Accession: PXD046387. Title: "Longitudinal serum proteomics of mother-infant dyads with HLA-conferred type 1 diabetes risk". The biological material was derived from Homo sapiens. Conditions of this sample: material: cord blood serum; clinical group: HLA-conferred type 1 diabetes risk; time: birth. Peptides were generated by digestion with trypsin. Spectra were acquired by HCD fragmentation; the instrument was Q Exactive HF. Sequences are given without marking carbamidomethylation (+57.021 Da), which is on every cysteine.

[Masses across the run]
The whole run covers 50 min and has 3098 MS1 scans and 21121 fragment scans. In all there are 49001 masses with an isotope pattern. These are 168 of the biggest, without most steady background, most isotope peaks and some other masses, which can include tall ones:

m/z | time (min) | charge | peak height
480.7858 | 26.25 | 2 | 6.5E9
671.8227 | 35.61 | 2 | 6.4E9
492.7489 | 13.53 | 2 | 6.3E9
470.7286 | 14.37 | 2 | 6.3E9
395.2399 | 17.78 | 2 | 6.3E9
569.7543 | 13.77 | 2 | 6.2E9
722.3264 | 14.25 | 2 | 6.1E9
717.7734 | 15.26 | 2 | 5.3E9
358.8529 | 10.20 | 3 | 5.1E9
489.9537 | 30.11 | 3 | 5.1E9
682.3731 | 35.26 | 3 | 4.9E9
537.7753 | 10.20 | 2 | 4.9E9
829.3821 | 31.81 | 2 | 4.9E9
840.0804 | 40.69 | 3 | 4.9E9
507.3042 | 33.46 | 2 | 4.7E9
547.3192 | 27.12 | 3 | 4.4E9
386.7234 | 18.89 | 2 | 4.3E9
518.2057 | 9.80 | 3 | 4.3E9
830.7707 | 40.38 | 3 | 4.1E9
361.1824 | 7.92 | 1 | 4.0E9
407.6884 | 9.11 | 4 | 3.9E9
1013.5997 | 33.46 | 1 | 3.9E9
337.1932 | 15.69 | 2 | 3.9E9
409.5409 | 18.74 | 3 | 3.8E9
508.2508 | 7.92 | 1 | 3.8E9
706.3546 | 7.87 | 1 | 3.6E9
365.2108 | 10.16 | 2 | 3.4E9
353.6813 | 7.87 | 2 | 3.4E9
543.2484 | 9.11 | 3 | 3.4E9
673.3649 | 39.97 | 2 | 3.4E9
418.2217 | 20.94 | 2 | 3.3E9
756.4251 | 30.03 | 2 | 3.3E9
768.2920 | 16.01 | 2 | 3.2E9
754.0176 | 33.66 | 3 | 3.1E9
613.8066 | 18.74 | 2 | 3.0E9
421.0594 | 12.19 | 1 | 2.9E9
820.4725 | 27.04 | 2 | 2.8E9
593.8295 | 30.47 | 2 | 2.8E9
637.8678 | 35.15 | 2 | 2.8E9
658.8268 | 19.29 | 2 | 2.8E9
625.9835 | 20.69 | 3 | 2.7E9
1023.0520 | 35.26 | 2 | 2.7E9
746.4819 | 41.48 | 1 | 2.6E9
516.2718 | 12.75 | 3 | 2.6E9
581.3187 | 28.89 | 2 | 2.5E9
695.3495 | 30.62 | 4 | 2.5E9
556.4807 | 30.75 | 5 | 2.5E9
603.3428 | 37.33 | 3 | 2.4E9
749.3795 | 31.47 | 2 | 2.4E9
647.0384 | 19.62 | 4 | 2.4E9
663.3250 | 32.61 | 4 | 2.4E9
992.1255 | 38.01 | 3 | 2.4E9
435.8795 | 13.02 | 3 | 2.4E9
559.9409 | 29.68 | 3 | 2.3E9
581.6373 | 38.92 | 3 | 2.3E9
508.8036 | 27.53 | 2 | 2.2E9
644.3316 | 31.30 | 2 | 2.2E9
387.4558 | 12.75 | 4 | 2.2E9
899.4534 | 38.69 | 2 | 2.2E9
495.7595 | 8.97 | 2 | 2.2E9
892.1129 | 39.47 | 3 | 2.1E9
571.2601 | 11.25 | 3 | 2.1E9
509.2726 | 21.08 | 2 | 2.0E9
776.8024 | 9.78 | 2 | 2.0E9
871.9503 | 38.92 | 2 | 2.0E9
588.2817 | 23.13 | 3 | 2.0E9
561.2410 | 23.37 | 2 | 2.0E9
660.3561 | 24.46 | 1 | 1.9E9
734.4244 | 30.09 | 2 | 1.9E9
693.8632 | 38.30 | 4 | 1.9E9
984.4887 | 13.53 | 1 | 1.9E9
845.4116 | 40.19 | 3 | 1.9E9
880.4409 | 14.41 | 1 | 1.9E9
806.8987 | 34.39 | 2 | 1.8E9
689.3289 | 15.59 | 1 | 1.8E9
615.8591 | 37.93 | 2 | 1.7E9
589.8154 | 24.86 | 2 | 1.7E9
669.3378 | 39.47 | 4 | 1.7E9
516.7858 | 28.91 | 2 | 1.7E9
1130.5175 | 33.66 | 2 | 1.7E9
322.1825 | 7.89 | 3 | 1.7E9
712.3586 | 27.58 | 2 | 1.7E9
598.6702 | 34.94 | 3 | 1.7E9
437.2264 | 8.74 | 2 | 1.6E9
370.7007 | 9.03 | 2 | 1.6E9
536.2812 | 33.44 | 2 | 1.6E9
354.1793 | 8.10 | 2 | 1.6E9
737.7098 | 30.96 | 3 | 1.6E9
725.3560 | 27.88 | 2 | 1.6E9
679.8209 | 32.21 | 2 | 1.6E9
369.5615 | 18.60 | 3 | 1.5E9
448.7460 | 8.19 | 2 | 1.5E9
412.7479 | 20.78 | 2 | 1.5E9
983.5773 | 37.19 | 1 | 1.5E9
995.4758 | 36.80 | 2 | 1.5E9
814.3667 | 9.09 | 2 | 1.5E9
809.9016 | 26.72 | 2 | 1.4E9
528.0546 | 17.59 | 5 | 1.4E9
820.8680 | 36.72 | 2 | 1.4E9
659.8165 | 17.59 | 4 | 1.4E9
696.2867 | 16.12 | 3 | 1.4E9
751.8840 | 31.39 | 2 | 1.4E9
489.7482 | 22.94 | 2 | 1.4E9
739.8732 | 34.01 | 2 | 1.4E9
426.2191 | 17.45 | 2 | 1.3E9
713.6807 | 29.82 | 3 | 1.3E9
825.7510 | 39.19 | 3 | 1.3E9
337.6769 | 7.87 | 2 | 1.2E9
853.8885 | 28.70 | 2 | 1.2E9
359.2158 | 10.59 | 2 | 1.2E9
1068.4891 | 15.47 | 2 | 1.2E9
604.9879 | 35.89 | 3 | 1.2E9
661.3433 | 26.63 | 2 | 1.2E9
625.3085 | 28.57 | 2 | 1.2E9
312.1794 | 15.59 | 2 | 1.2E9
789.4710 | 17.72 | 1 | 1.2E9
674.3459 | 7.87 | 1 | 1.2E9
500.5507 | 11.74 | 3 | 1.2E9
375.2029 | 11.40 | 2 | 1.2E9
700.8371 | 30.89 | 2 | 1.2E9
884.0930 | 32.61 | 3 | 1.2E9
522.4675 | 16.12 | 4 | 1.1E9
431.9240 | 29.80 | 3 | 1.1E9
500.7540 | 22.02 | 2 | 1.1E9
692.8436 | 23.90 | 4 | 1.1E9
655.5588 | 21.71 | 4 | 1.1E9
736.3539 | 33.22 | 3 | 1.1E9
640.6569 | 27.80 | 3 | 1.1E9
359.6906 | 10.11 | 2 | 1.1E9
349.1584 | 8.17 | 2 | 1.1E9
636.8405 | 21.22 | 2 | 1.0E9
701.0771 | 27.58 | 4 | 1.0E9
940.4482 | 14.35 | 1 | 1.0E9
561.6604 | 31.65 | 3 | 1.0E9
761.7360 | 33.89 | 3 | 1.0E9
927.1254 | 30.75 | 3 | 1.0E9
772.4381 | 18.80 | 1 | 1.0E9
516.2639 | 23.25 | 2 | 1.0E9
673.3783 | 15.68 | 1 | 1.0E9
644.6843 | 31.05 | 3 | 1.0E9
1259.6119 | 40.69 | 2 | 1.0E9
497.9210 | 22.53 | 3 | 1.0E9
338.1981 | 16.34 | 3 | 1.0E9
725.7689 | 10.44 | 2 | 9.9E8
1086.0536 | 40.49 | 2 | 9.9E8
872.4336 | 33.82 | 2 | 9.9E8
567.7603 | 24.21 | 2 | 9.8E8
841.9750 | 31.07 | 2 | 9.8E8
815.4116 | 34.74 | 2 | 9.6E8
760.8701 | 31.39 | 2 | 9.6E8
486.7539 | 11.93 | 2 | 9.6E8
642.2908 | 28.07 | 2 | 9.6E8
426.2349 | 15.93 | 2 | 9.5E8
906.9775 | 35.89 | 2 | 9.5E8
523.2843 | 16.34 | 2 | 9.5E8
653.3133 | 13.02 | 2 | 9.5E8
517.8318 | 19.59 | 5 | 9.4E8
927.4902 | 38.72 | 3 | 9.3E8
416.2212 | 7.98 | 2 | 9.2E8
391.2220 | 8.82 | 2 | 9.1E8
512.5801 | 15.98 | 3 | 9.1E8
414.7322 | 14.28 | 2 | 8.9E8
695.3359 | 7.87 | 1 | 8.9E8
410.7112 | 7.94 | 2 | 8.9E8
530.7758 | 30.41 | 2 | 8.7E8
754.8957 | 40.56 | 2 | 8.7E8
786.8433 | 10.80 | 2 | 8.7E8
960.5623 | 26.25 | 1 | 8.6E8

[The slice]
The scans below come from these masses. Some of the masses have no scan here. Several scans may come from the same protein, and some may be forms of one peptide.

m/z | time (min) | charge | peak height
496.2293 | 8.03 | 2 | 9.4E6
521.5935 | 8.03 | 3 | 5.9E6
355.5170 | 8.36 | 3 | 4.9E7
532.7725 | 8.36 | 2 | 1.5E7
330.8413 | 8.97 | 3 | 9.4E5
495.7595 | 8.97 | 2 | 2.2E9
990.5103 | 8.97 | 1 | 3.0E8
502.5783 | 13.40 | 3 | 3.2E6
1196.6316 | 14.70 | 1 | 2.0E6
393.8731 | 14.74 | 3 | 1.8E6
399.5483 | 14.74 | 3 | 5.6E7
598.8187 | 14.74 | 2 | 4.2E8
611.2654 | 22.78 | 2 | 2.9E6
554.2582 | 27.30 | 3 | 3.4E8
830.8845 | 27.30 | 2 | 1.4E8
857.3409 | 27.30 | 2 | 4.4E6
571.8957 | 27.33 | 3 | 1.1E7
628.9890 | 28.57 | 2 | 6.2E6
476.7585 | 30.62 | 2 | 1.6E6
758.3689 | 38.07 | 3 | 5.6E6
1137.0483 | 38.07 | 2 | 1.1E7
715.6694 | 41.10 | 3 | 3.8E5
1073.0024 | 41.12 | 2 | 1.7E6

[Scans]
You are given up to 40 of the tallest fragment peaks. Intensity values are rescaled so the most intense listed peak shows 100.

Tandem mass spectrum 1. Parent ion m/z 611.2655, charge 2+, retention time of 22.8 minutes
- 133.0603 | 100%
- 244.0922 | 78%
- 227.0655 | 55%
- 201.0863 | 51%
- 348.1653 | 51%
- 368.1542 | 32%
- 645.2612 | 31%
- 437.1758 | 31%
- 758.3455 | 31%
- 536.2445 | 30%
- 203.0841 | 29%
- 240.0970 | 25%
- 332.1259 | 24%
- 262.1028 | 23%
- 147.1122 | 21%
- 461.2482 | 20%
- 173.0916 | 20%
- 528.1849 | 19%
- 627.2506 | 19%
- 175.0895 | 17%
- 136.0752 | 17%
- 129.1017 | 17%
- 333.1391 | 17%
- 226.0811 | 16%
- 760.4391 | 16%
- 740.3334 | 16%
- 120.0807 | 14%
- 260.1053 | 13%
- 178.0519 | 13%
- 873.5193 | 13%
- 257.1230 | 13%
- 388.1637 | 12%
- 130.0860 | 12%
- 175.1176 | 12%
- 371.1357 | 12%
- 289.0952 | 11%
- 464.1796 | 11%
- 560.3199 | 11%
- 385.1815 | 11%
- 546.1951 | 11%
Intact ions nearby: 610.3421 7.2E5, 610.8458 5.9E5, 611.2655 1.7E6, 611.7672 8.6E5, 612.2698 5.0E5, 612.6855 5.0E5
Call: EQQCVIMAEN (99%)
From: Plasminogen (PLG, P00747) (or a close relative)
Ions assigned:
- 133.0603 | 100% "y1"
- 244.0922 | 78% "y2-18"
- 227.0655 | 55% "?"
- 201.0863 | 51% "int AE"
- 348.1653 | 51% "?"
- 368.1542 | 32% "b3-18"
- 645.2612 | 31% "b5"
- 437.1758 | 31% "?"
- 758.3455 | 31% "b6"
- 536.2445 | 30% "?"
- 203.0841 | 29% "int MA"
- 240.0970 | 25% "b2-18"
- 332.1259 | 24% "int MAE"
- 262.1028 | 23% "y2"
- 147.1122 | 21% "?"
- 461.2482 | 20% "?"
- 173.0916 | 20% "int AE-28"
- 528.1849 | 19% "b4-18"
- 627.2506 | 19% "b5-18"
- 175.0895 | 17% "int MA-28"
- 136.0752 | 17% "?"
- 129.1017 | 17% "?"
- 333.1391 | 17% "y3"
- 226.0811 | 16% "?"
- 760.4391 | 16% "?"
- 740.3334 | 16% "b6-18"
- 120.0807 | 14% "?"
- 260.1053 | 13% "int CV"
- 178.0519 | 13% "?"
- 873.5193 | 13% "?"
- 257.1230 | 13% "int QQ"
- 388.1637 | 12% "int QCV"
- 130.0860 | 12% "?"
- 175.1176 | 12% "?"
- 371.1357 | 12% "?"
- 289.0952 | 11% "int QC"
- 464.1796 | 11% "y4"
- 560.3199 | 11% "?"
- 385.1815 | 11% "?"
- 546.1951 | 11% "b4"

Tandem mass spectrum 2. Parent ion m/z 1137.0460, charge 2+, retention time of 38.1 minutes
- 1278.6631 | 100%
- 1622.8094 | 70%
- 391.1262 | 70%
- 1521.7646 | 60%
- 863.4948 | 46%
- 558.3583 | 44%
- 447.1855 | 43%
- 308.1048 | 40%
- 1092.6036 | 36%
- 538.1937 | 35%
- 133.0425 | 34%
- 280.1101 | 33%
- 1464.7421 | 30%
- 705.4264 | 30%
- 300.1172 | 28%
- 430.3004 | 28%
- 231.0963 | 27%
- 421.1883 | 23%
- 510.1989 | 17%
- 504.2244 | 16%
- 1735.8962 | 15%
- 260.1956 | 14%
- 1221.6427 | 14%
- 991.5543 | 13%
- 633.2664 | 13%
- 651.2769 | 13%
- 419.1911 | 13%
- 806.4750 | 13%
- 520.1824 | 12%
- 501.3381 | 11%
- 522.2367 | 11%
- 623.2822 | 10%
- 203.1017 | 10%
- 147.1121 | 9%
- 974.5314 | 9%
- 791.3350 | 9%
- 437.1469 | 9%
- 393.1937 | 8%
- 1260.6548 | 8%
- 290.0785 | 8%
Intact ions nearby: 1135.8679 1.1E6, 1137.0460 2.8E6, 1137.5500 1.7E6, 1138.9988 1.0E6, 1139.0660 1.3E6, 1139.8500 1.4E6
Call: TECFITGWGETQGTFGAGLLK (99%)
From: Plasminogen (PLG, P00747)
Ions assigned:
- 1278.6631 | 100% "y13"
- 1622.8094 | 70% "y16"
- 391.1262 | 70% "b3"
- 1521.7646 | 60% "y15"
- 863.4948 | 46% "y9"
- 558.3583 | 44% "y6"
- 447.1855 | 43% "?"
- 308.1048 | 40% "int CF"
- 1092.6036 | 36% "y11"
- 538.1937 | 35% "b4"
- 133.0425 | 34% "immonium C(cam)"
- 280.1101 | 33% "int CF-28"
- 1464.7421 | 30% "y14"
- 705.4264 | 30% "y7"
- 300.1172 | 28% "?"
- 430.3004 | 28% "y4"
- 231.0963 | 27% "b2"
- 421.1883 | 23% "int CFI"
- 510.1989 | 17% "a4"
- 504.2244 | 16% "?"
- 1735.8962 | 15% "y17"
- 260.1956 | 14% "y2"
- 1221.6427 | 14% "y12"
- 991.5543 | 13% "y10"
- 633.2664 | 13% "b5-18"
- 651.2769 | 13% "b5"
- 419.1911 | 13% "?"
- 806.4750 | 13% "y8"
- 520.1824 | 12% "b4-18"
- 501.3381 | 11% "y5"
- 522.2367 | 11% "int CFIT"
- 623.2822 | 10% "a5"
- 203.1017 | 10% "a2"
- 147.1121 | 9% "y1"
- 974.5314 | 9% "y10-17"
- 791.3350 | 9% "b7-18"
- 437.1469 | 9% "int ECF"
- 393.1937 | 8% "?"
- 1260.6548 | 8% "y13-18"
- 290.0785 | 8% "int EC"

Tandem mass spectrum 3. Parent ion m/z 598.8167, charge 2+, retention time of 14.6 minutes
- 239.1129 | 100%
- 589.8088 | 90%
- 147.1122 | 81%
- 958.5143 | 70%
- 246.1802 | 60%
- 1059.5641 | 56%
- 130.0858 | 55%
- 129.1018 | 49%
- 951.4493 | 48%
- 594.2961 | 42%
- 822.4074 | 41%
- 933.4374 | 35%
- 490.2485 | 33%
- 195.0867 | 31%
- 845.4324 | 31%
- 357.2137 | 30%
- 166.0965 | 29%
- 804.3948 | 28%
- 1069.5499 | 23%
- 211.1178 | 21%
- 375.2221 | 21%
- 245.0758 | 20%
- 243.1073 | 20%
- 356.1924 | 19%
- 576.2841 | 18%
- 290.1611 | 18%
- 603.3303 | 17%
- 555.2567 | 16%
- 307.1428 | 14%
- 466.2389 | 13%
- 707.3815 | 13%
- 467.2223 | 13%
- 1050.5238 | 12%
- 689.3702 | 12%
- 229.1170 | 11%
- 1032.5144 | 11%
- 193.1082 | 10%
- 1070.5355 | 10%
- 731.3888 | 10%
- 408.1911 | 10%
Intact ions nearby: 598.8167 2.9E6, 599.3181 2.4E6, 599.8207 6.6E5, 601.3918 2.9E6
Call: HTLNQIDEVK (99%)
From: Alpha-2-HS-glycoprotein (AHSG, P02765)
Ions assigned:
- 239.1129 | 100% "b2"
- 589.8088 | 90% "precursor-18(2+)"
- 147.1122 | 81% "y1"
- 958.5143 | 70% "y8"
- 246.1802 | 60% "y2"
- 1059.5641 | 56% "y9"
- 130.0858 | 55% "y1-17"
- 129.1018 | 49% "y1-18"
- 951.4493 | 48% "b8"
- 594.2961 | 42% "b5"
- 822.4074 | 41% "b7"
- 933.4374 | 35% "b8-18"
- 490.2485 | 33% "y4"
- 195.0867 | 31% "?"
- 845.4324 | 31% "y7"
- 357.2137 | 30% "y3-18"
- 166.0965 | 29% "?"
- 804.3948 | 28% "b7-18"
- 1069.5499 | 23% "?"
- 211.1178 | 21% "a2"
- 375.2221 | 21% "y3"
- 245.0758 | 20% "int DE"
- 243.1073 | 20% "int NQ"
- 356.1924 | 19% "int LNQ"
- 576.2841 | 18% "b5-18"
- 290.1611 | 18% "?"
- 603.3303 | 17% "y5"
- 555.2567 | 16% "?"
- 307.1428 | 14% "?"
- 466.2389 | 13% "b4"
- 707.3815 | 13% "b6"
- 467.2223 | 13% "b8-18(2+)"
- 1050.5238 | 12% "b9"
- 689.3702 | 12% "b6-18"
- 229.1170 | 11% "int ID"
- 1032.5144 | 11% "b9-18"
- 193.1082 | 10% "?"
- 1070.5355 | 10% "?"
- 731.3888 | 10% "y6"
- 408.1911 | 10% "?"

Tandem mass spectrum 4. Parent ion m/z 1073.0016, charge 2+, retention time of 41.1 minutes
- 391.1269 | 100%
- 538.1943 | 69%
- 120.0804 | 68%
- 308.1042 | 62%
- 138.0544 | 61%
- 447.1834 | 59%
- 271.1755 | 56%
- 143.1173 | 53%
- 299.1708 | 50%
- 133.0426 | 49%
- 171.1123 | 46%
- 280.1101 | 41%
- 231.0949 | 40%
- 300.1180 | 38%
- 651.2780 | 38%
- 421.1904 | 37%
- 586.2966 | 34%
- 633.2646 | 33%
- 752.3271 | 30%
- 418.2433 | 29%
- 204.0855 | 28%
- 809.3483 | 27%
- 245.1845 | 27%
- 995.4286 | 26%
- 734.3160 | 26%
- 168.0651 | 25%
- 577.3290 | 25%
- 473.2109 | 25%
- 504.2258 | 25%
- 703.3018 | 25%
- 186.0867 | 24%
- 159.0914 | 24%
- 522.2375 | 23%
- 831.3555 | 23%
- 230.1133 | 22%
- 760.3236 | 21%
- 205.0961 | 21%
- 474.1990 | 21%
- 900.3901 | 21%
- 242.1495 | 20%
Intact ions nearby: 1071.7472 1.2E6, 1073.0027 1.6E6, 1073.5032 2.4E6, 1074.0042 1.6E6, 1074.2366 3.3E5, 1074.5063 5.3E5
Relative to scan 2, the neutral mass is about 128.09 Da lighter. Recurring here: that scan's b2, b3, b4 and b5. Shifted by that mass: scan 2's y7 to 577.3290 (y6 here).
Call: TECFITGWGETQGTFGAGLL (90%)
From: Plasminogen (PLG, P00747)
Ions assigned:
- 391.1269 | 100% "b3"
- 538.1943 | 69% "b4"
- 120.0804 | 68% "immonium F"
- 308.1042 | 62% "?"
- 138.0544 | 61% "?"
- 447.1834 | 59% "?"
- 271.1755 | 56% "?"
- 143.1173 | 53% "?"
- 299.1708 | 50% "int GAGL"
- 133.0426 | 49% "immonium C(cam)"
- 171.1123 | 46% "?"
- 280.1101 | 41% "?"
- 231.0949 | 40% "b2"
- 300.1180 | 38% "?"
- 651.2780 | 38% "b5"
- 421.1904 | 37% "int CFI"
- 586.2966 | 34% "?"
- 633.2646 | 33% "b5-18"
- 752.3271 | 30% "b6"
- 418.2433 | 29% "?"
- 204.0855 | 28% "?"
- 809.3483 | 27% "b7"
- 245.1845 | 27% "y2"
- 995.4286 | 26% "b8"
- 734.3160 | 26% "b6-18"
- 168.0651 | 25% "?"
- 577.3290 | 25% "y6"
- 473.2109 | 25% "?"
- 504.2258 | 25% "?"
- 703.3018 | 25% "?"
- 186.0867 | 24% "int GAG"
- 159.0914 | 24% "immonium W"
- 522.2375 | 23% "int CFIT"
- 831.3555 | 23% "?"
- 230.1133 | 22% "?"
- 760.3236 | 21% "?"
- 205.0961 | 21% "?"
- 474.1990 | 21% "int WGET"
- 900.3901 | 21% "?"
- 242.1495 | 20% "int AGL"

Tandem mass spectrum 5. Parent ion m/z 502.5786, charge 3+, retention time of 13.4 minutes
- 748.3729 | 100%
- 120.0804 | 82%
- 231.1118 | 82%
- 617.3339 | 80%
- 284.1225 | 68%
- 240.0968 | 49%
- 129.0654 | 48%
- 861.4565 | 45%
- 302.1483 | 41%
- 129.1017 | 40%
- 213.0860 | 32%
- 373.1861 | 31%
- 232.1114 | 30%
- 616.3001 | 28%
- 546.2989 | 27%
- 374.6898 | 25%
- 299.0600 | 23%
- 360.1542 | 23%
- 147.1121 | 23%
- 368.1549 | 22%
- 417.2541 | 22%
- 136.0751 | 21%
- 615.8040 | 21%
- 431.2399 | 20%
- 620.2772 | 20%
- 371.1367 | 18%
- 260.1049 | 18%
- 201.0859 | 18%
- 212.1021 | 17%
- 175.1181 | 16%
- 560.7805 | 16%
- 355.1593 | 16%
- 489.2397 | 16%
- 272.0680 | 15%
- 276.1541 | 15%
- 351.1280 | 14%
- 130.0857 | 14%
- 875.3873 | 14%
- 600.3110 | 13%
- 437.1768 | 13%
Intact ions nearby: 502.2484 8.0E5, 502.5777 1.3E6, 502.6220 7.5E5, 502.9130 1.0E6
Relative to scan 1, this peptide measures about 284.20 Da heavier. Moved by the same mass: scan 1's y1 to 417.2541 (y3 here), y2 to 546.2989 (y4 here), y3 to 617.3339 (y5 here), y4 to 748.3729 (y6 here).
Call: EQQCVIMAENRK (99%)
From: Plasminogen (PLG, P00747) (or a close relative)
Ions assigned:
- 748.3729 | 100% "y6"
- 120.0804 | 82% "?"
- 231.1118 | 82% "?"
- 617.3339 | 80% "y5"
- 284.1225 | 68% "?"
- 240.0968 | 49% "b2-18"
- 129.0654 | 48% "?"
- 861.4565 | 45% "y7"
- 302.1483 | 41% "?"
- 129.1017 | 40% "y1-18"
- 213.0860 | 32% "?"
- 373.1861 | 31% "int CVI"
- 232.1114 | 30% "int CV-28"
- 616.3001 | 28% "y10-17(2+)"
- 546.2989 | 27% "y4"
- 374.6898 | 25% "y6(2+)"
- 299.0600 | 23% "?"
- 360.1542 | 23% "?"
- 147.1121 | 23% "y1"
- 368.1549 | 22% "b3-18"
- 417.2541 | 22% "y3"
- 136.0751 | 21% "?"
- 615.8040 | 21% "y10-18(2+)"
- 431.2399 | 20% "?"
- 620.2772 | 20% "?"
- 371.1367 | 18% "?"
- 260.1049 | 18% "int CV"
- 201.0859 | 18% "int AE"
- 212.1021 | 17% "?"
- 175.1181 | 16% "?"
- 560.7805 | 16% "y9(2+)"
- 355.1593 | 16% "?"
- 489.2397 | 16% "?"
- 272.0680 | 15% "?"
- 276.1541 | 15% "?"
- 351.1280 | 14% "?"
- 130.0857 | 14% "y1-17"
- 875.3873 | 14% "?"
- 600.3110 | 13% "y5-17"
- 437.1768 | 13% "?"

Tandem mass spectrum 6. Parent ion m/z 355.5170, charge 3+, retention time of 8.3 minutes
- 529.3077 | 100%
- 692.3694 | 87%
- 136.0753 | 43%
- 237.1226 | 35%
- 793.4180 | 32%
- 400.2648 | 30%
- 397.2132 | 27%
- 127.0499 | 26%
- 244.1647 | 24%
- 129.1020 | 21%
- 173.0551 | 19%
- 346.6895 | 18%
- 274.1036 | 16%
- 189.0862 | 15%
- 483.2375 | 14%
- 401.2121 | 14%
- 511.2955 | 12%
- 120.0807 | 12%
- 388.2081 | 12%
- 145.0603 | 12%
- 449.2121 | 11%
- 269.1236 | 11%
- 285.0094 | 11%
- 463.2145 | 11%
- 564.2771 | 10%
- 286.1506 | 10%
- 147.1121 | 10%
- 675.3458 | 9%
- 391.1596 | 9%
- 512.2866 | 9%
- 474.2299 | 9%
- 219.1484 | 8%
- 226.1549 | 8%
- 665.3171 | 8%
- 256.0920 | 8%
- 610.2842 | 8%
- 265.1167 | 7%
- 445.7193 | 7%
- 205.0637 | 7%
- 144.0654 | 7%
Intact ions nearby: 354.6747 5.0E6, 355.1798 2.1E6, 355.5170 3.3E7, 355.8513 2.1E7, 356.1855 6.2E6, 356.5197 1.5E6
Call: VGDTYERPK (99%)
From: Fibronectin (FN1, P02751)
Ions assigned:
- 529.3077 | 100% "y4"
- 692.3694 | 87% "y5"
- 136.0753 | 43% "immonium Y"
- 237.1226 | 35% "int TY-28"
- 793.4180 | 32% "y6"
- 400.2648 | 30% "y3"
- 397.2132 | 27% "y6(2+)"
- 127.0499 | 26% "?"
- 244.1647 | 24% "y2"
- 129.1020 | 21% "a2"
- 173.0551 | 19% "int GD"
- 346.6895 | 18% "y5(2+)"
- 274.1036 | 16% "int GDT"
- 189.0862 | 15% "?"
- 483.2375 | 14% "y8(2+)"
- 401.2121 | 14% "?"
- 511.2955 | 12% "y4-18"
- 120.0807 | 12% "?"
- 388.2081 | 12% "y6-18(2+)"
- 145.0603 | 12% "int GD-28"
- 449.2121 | 11% "int YER"
- 269.1236 | 11% "?"
- 285.0094 | 11% "?"
- 463.2145 | 11% "?"
- 564.2771 | 10% "?"
- 286.1506 | 10% "int ER"
- 147.1121 | 10% "y1"
- 675.3458 | 9% "y5-17"
- 391.1596 | 9% "?"
- 512.2866 | 9% "y4-17"
- 474.2299 | 9% "y8-18(2+)"
- 219.1484 | 8% "?"
- 226.1549 | 8% "y2-18"
- 665.3171 | 8% "?"
- 256.0920 | 8% "int GDT-18"
- 610.2842 | 8% "?"
- 265.1167 | 7% "int TY"
- 445.7193 | 7% "y7-18(2+)"
- 205.0637 | 7% "?"
- 144.0654 | 7% "?"

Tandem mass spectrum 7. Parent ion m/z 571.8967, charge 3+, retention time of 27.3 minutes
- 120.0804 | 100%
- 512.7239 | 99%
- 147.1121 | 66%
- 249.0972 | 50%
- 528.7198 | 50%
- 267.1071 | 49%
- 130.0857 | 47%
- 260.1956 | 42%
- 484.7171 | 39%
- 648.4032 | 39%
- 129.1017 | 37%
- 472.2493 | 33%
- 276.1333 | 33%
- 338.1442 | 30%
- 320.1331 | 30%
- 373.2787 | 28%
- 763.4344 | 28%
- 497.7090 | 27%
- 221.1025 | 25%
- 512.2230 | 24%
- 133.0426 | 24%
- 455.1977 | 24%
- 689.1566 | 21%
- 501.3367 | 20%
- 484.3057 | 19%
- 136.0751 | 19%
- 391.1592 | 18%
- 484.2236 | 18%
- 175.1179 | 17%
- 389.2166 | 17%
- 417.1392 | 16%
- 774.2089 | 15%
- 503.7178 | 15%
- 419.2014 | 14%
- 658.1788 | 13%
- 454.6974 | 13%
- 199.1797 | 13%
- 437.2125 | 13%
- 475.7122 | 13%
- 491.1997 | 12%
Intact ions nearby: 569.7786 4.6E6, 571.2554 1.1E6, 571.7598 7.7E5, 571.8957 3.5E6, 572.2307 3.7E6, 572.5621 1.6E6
Call: EHAVEGDCDFQLLK + an iron(III) ion in place of three protons (+52.911 Da) (site open) (90%)
From: Alpha-2-HS-glycoprotein (AHSG, P02765)
Ions assigned:
- 120.0804 | 100% "immonium F"
- 512.7239 | 99% "?"
- 147.1121 | 66% "y1"
- 249.0972 | 50% "b2-18"
- 528.7198 | 50% "?"
- 267.1071 | 49% "b2"
- 130.0857 | 47% "y1-17"
- 260.1956 | 42% "y2"
- 484.7171 | 39% "?"
- 648.4032 | 39% "y5"
- 129.1017 | 37% "y1-18"
- 472.2493 | 33% "?"
- 276.1333 | 33% "int FQ"
- 338.1442 | 30% "b3"
- 320.1331 | 30% "b3-18"
- 373.2787 | 28% "y3"
- 763.4344 | 28% "y6"
- 497.7090 | 27% "?"
- 221.1025 | 25% "?"
- 512.2230 | 24% "?"
- 133.0426 | 24% "immonium C(cam)"
- 455.1977 | 24% "?"
- 689.1566 | 21% "?"
- 501.3367 | 20% "y4"
- 484.3057 | 19% "y4-17"
- 136.0751 | 19% "?"
- 391.1592 | 18% "int DFQ"
- 484.2236 | 18% "?"
- 175.1179 | 17% "?"
- 389.2166 | 17% "int FQL"
- 417.1392 | 16% "?"
- 774.2089 | 15% "?"
- 503.7178 | 15% "?"
- 419.2014 | 14% "b4-18"
- 658.1788 | 13% "b6-18"
- 454.6974 | 13% "?"
- 199.1797 | 13% "?"
- 437.2125 | 13% "b4"
- 475.7122 | 13% "?"
- 491.1997 | 12% "?"

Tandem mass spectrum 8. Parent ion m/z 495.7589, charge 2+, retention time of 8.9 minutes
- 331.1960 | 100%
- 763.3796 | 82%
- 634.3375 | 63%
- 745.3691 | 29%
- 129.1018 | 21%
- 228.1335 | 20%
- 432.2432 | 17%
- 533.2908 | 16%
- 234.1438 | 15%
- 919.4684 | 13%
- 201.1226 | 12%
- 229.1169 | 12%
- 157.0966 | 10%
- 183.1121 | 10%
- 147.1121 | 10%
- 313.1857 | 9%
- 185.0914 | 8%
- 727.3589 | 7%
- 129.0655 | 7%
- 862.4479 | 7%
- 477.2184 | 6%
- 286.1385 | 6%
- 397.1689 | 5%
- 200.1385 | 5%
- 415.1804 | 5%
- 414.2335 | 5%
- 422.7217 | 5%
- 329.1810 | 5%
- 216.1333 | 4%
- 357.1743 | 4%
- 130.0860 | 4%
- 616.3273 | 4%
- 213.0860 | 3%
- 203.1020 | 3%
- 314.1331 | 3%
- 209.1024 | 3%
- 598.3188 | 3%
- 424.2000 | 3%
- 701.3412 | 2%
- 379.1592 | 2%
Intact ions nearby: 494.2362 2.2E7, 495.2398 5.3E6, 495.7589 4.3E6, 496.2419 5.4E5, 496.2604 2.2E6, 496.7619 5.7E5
Call: AGVETTTPSK (99%)
From: Immunoglobulin lambda constant 2 (IGLC2, P0DOY2) (or a close relative)
Ions assigned:
- 331.1960 | 100% "y3"
- 763.3796 | 82% "y7"
- 634.3375 | 63% "y6"
- 745.3691 | 29% "y7-18"
- 129.1018 | 21% "y1-18"
- 228.1335 | 20% "b3"
- 432.2432 | 17% "y4"
- 533.2908 | 16% "y5"
- 234.1438 | 15% "y2"
- 919.4684 | 13% "y9"
- 201.1226 | 12% "int VE-28"
- 229.1169 | 12% "int VE"
- 157.0966 | 10% "int GV"
- 183.1121 | 10% "?"
- 147.1121 | 10% "y1"
- 313.1857 | 9% "y3-18"
- 185.0914 | 8% "int PS"
- 727.3589 | 7% "?"
- 129.0655 | 7% "b2"
- 862.4479 | 7% "y8"
- 477.2184 | 6% "?"
- 286.1385 | 6% "int GVE"
- 397.1689 | 5% "?"
- 200.1385 | 5% "a3"
- 415.1804 | 5% "?"
- 414.2335 | 5% "y4-18"
- 422.7217 | 5% "y8-18(2+)"
- 329.1810 | 5% "a4"
- 216.1333 | 4% "y2-18"
- 357.1743 | 4% "b4"
- 130.0860 | 4% "y1-17"
- 616.3273 | 4% "y6-18"
- 213.0860 | 3% "?"
- 203.1020 | 3% "int TT"
- 314.1331 | 3% "?"
- 209.1024 | 3% "?"
- 598.3188 | 3% "?"
- 424.2000 | 3% "?"
- 701.3412 | 2% "?"
- 379.1592 | 2% "?"

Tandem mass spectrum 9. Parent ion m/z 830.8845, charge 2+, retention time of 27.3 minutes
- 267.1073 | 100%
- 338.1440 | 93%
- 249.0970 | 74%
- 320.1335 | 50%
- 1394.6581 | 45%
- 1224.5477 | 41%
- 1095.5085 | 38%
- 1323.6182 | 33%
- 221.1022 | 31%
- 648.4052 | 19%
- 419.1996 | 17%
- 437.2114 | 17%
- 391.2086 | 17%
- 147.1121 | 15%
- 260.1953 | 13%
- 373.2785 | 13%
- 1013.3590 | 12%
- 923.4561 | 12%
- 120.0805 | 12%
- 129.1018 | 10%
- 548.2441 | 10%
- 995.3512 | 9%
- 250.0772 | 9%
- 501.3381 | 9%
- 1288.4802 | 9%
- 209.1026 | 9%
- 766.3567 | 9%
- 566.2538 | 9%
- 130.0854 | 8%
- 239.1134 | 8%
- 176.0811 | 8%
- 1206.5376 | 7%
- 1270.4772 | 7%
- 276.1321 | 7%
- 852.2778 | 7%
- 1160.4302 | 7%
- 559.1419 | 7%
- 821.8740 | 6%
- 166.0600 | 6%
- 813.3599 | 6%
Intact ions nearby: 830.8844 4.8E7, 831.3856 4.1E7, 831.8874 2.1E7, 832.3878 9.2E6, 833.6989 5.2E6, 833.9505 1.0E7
Against scan 7, the neutral mass is about 52.91 Da lighter. Recurring here: that scan's b2, b3, b4, y1, y2, y3, y4 and y5.
Call: EHAVEGDCDFQLLK (99%)
From: Alpha-2-HS-glycoprotein (AHSG, P02765)
Ions assigned:
- 267.1073 | 100% "b2"
- 338.1440 | 93% "b3"
- 249.0970 | 74% "b2-18"
- 320.1335 | 50% "b3-18"
- 1394.6581 | 45% "y12"
- 1224.5477 | 41% "y10"
- 1095.5085 | 38% "y9"
- 1323.6182 | 33% "y11"
- 221.1022 | 31% "?"
- 648.4052 | 19% "y5"
- 419.1996 | 17% "b4-18"
- 437.2114 | 17% "b4"
- 391.2086 | 17% "?"
- 147.1121 | 15% "y1"
- 260.1953 | 13% "y2"
- 373.2785 | 13% "y3"
- 1013.3590 | 12% "b9"
- 923.4561 | 12% "y7"
- 120.0805 | 12% "immonium F"
- 129.1018 | 10% "y1-18"
- 548.2441 | 10% "b5-18"
- 995.3512 | 9% "b9-18"
- 250.0772 | 9% "?"
- 501.3381 | 9% "y4"
- 1288.4802 | 9% "b11"
- 209.1026 | 9% "int HA"
- 766.3567 | 9% "y13(2+)"
- 566.2538 | 9% "b5"
- 130.0854 | 8% "y1-17"
- 239.1134 | 8% "a2"
- 176.0811 | 8% "?"
- 1206.5376 | 7% "y10-18"
- 1270.4772 | 7% "b11-18"
- 276.1321 | 7% "int FQ"
- 852.2778 | 7% "?"
- 1160.4302 | 7% "b10"
- 559.1419 | 7% "?"
- 821.8740 | 6% "precursor-18(2+)"
- 166.0600 | 6% "?"
- 813.3599 | 6% "?"

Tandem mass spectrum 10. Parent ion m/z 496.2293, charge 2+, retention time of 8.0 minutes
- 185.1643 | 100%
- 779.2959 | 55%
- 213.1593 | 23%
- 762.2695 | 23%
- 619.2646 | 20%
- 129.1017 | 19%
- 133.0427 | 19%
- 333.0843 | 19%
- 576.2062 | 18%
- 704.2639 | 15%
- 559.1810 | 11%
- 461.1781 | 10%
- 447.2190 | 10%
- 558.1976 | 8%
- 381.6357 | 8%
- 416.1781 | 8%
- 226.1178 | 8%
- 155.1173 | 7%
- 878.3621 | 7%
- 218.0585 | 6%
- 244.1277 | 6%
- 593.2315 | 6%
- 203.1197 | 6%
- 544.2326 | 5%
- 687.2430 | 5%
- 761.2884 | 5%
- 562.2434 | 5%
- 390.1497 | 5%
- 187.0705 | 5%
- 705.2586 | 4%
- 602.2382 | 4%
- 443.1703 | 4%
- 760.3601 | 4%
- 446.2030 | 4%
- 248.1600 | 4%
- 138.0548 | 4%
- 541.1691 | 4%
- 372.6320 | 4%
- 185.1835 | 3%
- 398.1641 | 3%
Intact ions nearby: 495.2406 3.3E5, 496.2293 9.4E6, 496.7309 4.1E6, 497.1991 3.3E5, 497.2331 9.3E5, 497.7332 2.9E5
Call: LVCGDKDQG (99%)
From: Apolipoprotein C-IV (APOC4, P55056)
Ions assigned:
- 185.1643 | 100% "a2"
- 779.2959 | 55% "y7"
- 213.1593 | 23% "b2"
- 762.2695 | 23% "y7-17"
- 619.2646 | 20% "y6"
- 129.1017 | 19% "?"
- 133.0427 | 19% "immonium C(cam)"
- 333.0843 | 19% "int CGD"
- 576.2062 | 18% "?"
- 704.2639 | 15% "?"
- 559.1810 | 11% "?"
- 461.1781 | 10% "int CGDK"
- 447.2190 | 10% "y4"
- 558.1976 | 8% "?"
- 381.6357 | 8% "y7-17(2+)"
- 416.1781 | 8% "int GDKD"
- 226.1178 | 8% "?"
- 155.1173 | 7% "?"
- 878.3621 | 7% "y8"
- 218.0585 | 6% "int CG"
- 244.1277 | 6% "int DK"
- 593.2315 | 6% "?"
- 203.1197 | 6% "?"
- 544.2326 | 5% "y5-18"
- 687.2430 | 5% "?"
- 761.2884 | 5% "y7-18"
- 562.2434 | 5% "y5"
- 390.1497 | 5% "y7(2+)"
- 187.0705 | 5% "y2-17"
- 705.2586 | 4% "?"
- 602.2382 | 4% "y6-17"
- 443.1703 | 4% "?"
- 760.3601 | 4% "?"
- 446.2030 | 4% "?"
- 248.1600 | 4% "?"
- 138.0548 | 4% "?"
- 541.1691 | 4% "?"
- 372.6320 | 4% "?"
- 185.1835 | 3% "?"
- 398.1641 | 3% "?"

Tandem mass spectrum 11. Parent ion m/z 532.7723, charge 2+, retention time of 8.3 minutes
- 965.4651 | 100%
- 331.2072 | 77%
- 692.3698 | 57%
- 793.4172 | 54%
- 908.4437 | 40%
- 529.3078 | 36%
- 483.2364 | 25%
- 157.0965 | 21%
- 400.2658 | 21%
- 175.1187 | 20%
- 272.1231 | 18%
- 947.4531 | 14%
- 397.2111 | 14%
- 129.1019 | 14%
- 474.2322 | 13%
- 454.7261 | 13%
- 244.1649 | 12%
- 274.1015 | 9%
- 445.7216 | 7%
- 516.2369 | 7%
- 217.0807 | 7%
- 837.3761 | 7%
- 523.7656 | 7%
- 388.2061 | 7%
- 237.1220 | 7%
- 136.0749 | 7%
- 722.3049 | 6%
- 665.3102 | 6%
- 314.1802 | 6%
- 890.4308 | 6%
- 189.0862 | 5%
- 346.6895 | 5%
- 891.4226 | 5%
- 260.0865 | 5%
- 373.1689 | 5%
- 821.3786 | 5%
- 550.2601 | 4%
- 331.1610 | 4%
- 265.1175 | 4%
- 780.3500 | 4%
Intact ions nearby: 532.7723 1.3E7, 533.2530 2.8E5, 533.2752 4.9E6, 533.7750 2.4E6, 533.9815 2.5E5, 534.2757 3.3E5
The same neutral mass as scan 6, at another charge and at about the same time. The peaks in common include that scan's y2, y3, y4, y5, y5(2+), y6, y6(2+) and y8(2+).
Call: VGDTYERPK (99%)
From: Fibronectin (FN1, P02751)
Ions assigned:
- 965.4651 | 100% "y8"
- 331.2072 | 77% "?"
- 692.3698 | 57% "y5"
- 793.4172 | 54% "y6"
- 908.4437 | 40% "y7"
- 529.3078 | 36% "y4"
- 483.2364 | 25% "y8(2+)"
- 157.0965 | 21% "b2"
- 400.2658 | 21% "y3"
- 175.1187 | 20% "?"
- 272.1231 | 18% "b3"
- 947.4531 | 14% "y8-18"
- 397.2111 | 14% "y6(2+)"
- 129.1019 | 14% "a2"
- 474.2322 | 13% "y8-18(2+)"
- 454.7261 | 13% "y7(2+)"
- 244.1649 | 12% "y2"
- 274.1015 | 9% "int GDT"
- 445.7216 | 7% "y7-18(2+)"
- 516.2369 | 7% "?"
- 217.0807 | 7% "int DT"
- 837.3761 | 7% "?"
- 523.7656 | 7% "precursor-18(2+)"
- 388.2061 | 7% "y6-18(2+)"
- 237.1220 | 7% "int TY-28"
- 136.0749 | 7% "immonium Y"
- 722.3049 | 6% "?"
- 665.3102 | 6% "?"
- 314.1802 | 6% "?"
- 890.4308 | 6% "y7-18"
- 189.0862 | 5% "int DT-28"
- 346.6895 | 5% "y5(2+)"
- 891.4226 | 5% "y7-17"
- 260.0865 | 5% "?"
- 373.1689 | 5% "b4"
- 821.3786 | 5% "b7"
- 550.2601 | 4% "int TYER"
- 331.1610 | 4% "?"
- 265.1175 | 4% "int TY"
- 780.3500 | 4% "?"

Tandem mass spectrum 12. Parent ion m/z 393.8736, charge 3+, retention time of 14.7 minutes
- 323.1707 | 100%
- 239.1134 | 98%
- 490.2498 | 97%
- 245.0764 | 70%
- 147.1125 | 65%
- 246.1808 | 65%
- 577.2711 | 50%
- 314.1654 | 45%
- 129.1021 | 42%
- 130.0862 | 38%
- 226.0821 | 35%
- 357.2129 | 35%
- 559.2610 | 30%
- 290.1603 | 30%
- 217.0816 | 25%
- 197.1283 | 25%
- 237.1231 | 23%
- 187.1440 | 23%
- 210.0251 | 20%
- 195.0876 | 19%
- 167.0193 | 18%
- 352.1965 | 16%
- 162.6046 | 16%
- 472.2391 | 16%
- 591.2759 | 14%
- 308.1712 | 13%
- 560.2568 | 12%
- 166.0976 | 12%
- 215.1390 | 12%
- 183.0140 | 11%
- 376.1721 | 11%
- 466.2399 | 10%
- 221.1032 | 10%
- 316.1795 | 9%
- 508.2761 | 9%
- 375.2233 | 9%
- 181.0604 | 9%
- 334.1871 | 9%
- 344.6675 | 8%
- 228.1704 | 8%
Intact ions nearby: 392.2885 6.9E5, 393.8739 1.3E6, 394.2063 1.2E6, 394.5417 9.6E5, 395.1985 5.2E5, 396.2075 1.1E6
Against scan 3, this peptide measures about 17.02 Da lighter. Recurring here: scan 3's b2, b4, y1, y2, y3 and y4. Shifted by that mass: scan 3's b5 to 577.2711.
Call: HTLNQ(-nh3)IDEVK (50%); or HTLN(-nh3)QIDEVK (20%)
From: Alpha-2-HS-glycoprotein (AHSG, P02765), if the peptide is right
Ions assigned, assuming the first:
- 323.1707 | 100% "?"
- 239.1134 | 98% "b2"
- 490.2498 | 97% "y4"
- 245.0764 | 70% "int DE"
- 147.1125 | 65% "y1"
- 246.1808 | 65% "y2"
- 577.2711 | 50% "b5"
- 314.1654 | 45% "?"
- 129.1021 | 42% "y1-18"
- 130.0862 | 38% "y1-17"
- 226.0821 | 35% "int NQ(-nh3)"
- 357.2129 | 35% "y3-18"
- 559.2610 | 30% "b5-18"
- 290.1603 | 30% "?"
- 217.0816 | 25% "int DE-28"
- 197.1283 | 25% "int TL-18"
- 237.1231 | 23% "?"
- 187.1440 | 23% "int TL-28"
- 210.0251 | 20% "?"
- 195.0876 | 19% "?"
- 167.0193 | 18% "?"
- 352.1965 | 16% "b3"
- 162.6046 | 16% "?"
- 472.2391 | 16% "y4-18"
- 591.2759 | 14% "?"
- 308.1712 | 13% "?"
- 560.2568 | 12% "?"
- 166.0976 | 12% "?"
- 215.1390 | 12% "int TL"
- 183.0140 | 11% "?"
- 376.1721 | 11% "?"
- 466.2399 | 10% "b4"
- 221.1032 | 10% "b2-18"
- 316.1795 | 9% "?"
- 508.2761 | 9% "?"
- 375.2233 | 9% "y3"
- 181.0604 | 9% "?"
- 334.1871 | 9% "b3-18"
- 344.6675 | 8% "?"
- 228.1704 | 8% "y2-18"

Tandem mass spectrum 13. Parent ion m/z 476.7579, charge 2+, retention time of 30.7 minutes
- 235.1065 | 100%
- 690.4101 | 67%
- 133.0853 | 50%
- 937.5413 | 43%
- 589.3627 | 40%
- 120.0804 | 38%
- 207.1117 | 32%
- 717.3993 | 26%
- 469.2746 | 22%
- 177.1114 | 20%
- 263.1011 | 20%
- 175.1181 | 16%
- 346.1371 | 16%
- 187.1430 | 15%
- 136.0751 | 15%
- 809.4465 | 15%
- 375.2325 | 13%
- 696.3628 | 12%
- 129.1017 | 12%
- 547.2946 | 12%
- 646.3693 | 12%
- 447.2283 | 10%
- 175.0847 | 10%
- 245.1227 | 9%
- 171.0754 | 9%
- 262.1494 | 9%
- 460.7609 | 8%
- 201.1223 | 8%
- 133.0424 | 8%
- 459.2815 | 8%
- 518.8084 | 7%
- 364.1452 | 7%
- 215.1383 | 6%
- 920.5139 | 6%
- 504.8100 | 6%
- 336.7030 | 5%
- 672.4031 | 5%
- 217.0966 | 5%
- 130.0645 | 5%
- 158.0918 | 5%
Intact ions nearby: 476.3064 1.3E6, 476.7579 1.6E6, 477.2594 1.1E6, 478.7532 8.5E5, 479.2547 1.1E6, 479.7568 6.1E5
Call: DFTLTISR (99%)
From: Immunoglobulin kappa variable 3-20 (IGKV3-20, P01619) (or a close relative)
Ions assigned:
- 235.1065 | 100% "a2"
- 690.4101 | 67% "y6"
- 133.0853 | 50% "?"
- 937.5413 | 43% "?"
- 589.3627 | 40% "y5"
- 120.0804 | 38% "immonium F"
- 207.1117 | 32% "?"
- 717.3993 | 26% "?"
- 469.2746 | 22% "?"
- 177.1114 | 20% "?"
- 263.1011 | 20% "b2"
- 175.1181 | 16% "y1"
- 346.1371 | 16% "b3-18"
- 187.1430 | 15% "int TL-28"
- 136.0751 | 15% "?"
- 809.4465 | 15% "?"
- 375.2325 | 13% "y3"
- 696.3628 | 12% "?"
- 129.1017 | 12% "?"
- 547.2946 | 12% "?"
- 646.3693 | 12% "?"
- 447.2283 | 10% "?"
- 175.0847 | 10% "?"
- 245.1227 | 9% "y2-17"
- 171.0754 | 9% "?"
- 262.1494 | 9% "y2"
- 460.7609 | 8% "?"
- 201.1223 | 8% "int IS"
- 133.0424 | 8% "?"
- 459.2815 | 8% "?"
- 518.8084 | 7% "?"
- 364.1452 | 7% "b3"
- 215.1383 | 6% "int TL"
- 920.5139 | 6% "?"
- 504.8100 | 6% "?"
- 336.7030 | 5% "y6-18(2+)"
- 672.4031 | 5% "y6-18"
- 217.0966 | 5% "?"
- 130.0645 | 5% "?"
- 158.0918 | 5% "y1-17"

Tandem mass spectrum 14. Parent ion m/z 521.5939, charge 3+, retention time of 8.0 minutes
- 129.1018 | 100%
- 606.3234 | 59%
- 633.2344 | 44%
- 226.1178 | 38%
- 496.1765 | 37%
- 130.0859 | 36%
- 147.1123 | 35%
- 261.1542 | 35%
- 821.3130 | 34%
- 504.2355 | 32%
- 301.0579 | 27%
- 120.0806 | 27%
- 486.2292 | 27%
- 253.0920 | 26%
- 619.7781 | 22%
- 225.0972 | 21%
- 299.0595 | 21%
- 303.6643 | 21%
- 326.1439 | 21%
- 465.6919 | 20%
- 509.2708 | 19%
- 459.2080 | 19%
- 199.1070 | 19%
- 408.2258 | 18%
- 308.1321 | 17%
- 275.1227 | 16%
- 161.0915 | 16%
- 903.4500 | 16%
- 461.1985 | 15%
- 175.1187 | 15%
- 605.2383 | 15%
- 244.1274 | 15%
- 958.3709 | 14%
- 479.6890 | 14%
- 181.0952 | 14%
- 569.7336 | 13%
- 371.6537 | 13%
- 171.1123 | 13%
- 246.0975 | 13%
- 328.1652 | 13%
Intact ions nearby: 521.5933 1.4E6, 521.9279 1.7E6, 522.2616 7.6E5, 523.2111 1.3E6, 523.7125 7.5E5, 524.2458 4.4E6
Call: AGVETTTPSKQSN(deam)NK (45%); or AGVETTTPSKQSNN(deam)K (5%); or AGVETTTPSKQ(deam)SNNK (5%)
From: Immunoglobulin lambda constant 2 (IGLC2, P0DOY2) (or a close relative), if the peptide is right
Ions assigned, assuming the first:
- 129.1018 | 100% "y1-18"
- 606.3234 | 59% "?"
- 633.2344 | 44% "?"
- 226.1178 | 38% "?"
- 496.1765 | 37% "?"
- 130.0859 | 36% "y1-17"
- 147.1123 | 35% "y1"
- 261.1542 | 35% "y2"
- 821.3130 | 34% "?"
- 504.2355 | 32% "?"
- 301.0579 | 27% "?"
- 120.0806 | 27% "?"
- 486.2292 | 27% "?"
- 253.0920 | 26% "?"
- 619.7781 | 22% "?"
- 225.0972 | 21% "?"
- 299.0595 | 21% "?"
- 303.6643 | 21% "?"
- 326.1439 | 21% "?"
- 465.6919 | 20% "?"
- 509.2708 | 19% "?"
- 459.2080 | 19% "?"
- 199.1070 | 19% "?"
- 408.2258 | 18% "?"
- 308.1321 | 17% "?"
- 275.1227 | 16% "?"
- 161.0915 | 16% "?"
- 903.4500 | 16% "y8"
- 461.1985 | 15% "?"
- 175.1187 | 15% "?"
- 605.2383 | 15% "?"
- 244.1274 | 15% "y2-17"
- 958.3709 | 14% "?"
- 479.6890 | 14% "?"
- 181.0952 | 14% "?"
- 569.7336 | 13% "?"
- 371.6537 | 13% "?"
- 171.1123 | 13% "?"
- 246.0975 | 13% "?"
- 328.1652 | 13% "?"

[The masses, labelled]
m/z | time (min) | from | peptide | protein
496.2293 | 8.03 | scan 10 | LVCGDKDQG | APOC4
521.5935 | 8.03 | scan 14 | AGVETTTPSKQSN(deam)NK (only a guess) | IGLC2 (or a close relative), if the peptide is right
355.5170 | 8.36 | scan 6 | VGDTYERPK | FN1
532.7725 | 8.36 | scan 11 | VGDTYERPK | FN1
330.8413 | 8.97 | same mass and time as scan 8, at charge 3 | AGVETTTPSK | IGLC2 (or a close relative)
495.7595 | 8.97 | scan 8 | AGVETTTPSK | IGLC2 (or a close relative)
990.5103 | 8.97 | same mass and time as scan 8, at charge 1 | AGVETTTPSK | IGLC2 (or a close relative)
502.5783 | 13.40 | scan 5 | EQQCVIMAENRK | PLG (or a close relative)
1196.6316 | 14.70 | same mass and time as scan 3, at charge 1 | HTLNQIDEVK | AHSG
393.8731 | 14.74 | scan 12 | HTLNQ(-nh3)IDEVK (uncertain) | AHSG, if the peptide is right
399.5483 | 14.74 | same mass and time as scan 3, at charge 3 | HTLNQIDEVK | AHSG
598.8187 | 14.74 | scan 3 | HTLNQIDEVK | AHSG
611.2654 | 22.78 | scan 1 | EQQCVIMAEN | PLG (or a close relative)
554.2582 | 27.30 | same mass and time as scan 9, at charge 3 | EHAVEGDCDFQLLK | AHSG
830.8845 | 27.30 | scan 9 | EHAVEGDCDFQLLK | AHSG
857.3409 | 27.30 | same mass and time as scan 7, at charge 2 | EHAVEGDCDFQLLK and an iron(III) ion in place of three protons (+52.911 Da), position not fixed by the fragments | AHSG
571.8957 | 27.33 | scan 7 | EHAVEGDCDFQLLK with an iron(III) ion in place of three protons (+52.911 Da) (unlocalised) | AHSG
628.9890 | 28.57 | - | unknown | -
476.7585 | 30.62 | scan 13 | DFTLTISR | IGKV3-20 (or a close relative)
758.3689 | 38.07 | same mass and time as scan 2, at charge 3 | TECFITGWGETQGTFGAGLLK | PLG
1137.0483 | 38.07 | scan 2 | TECFITGWGETQGTFGAGLLK | PLG
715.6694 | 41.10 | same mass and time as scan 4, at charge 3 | TECFITGWGETQGTFGAGLL | PLG
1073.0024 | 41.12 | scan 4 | TECFITGWGETQGTFGAGLL | PLG

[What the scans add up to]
- Scans 1, 2, 4 and 5: 4 peptides of Plasminogen (PLG, P00747). These scans cover residues 70-81 and 697-717 of its 810 residues. 2 of the peptides could also come from a close relative.
- Scans 3, 7 and 9: 2 peptides of Alpha-2-HS-glycoprotein (AHSG, P02765). These scans cover residues 58-67 and 107-120 of its 367 residues. Scan 12 may belong here too.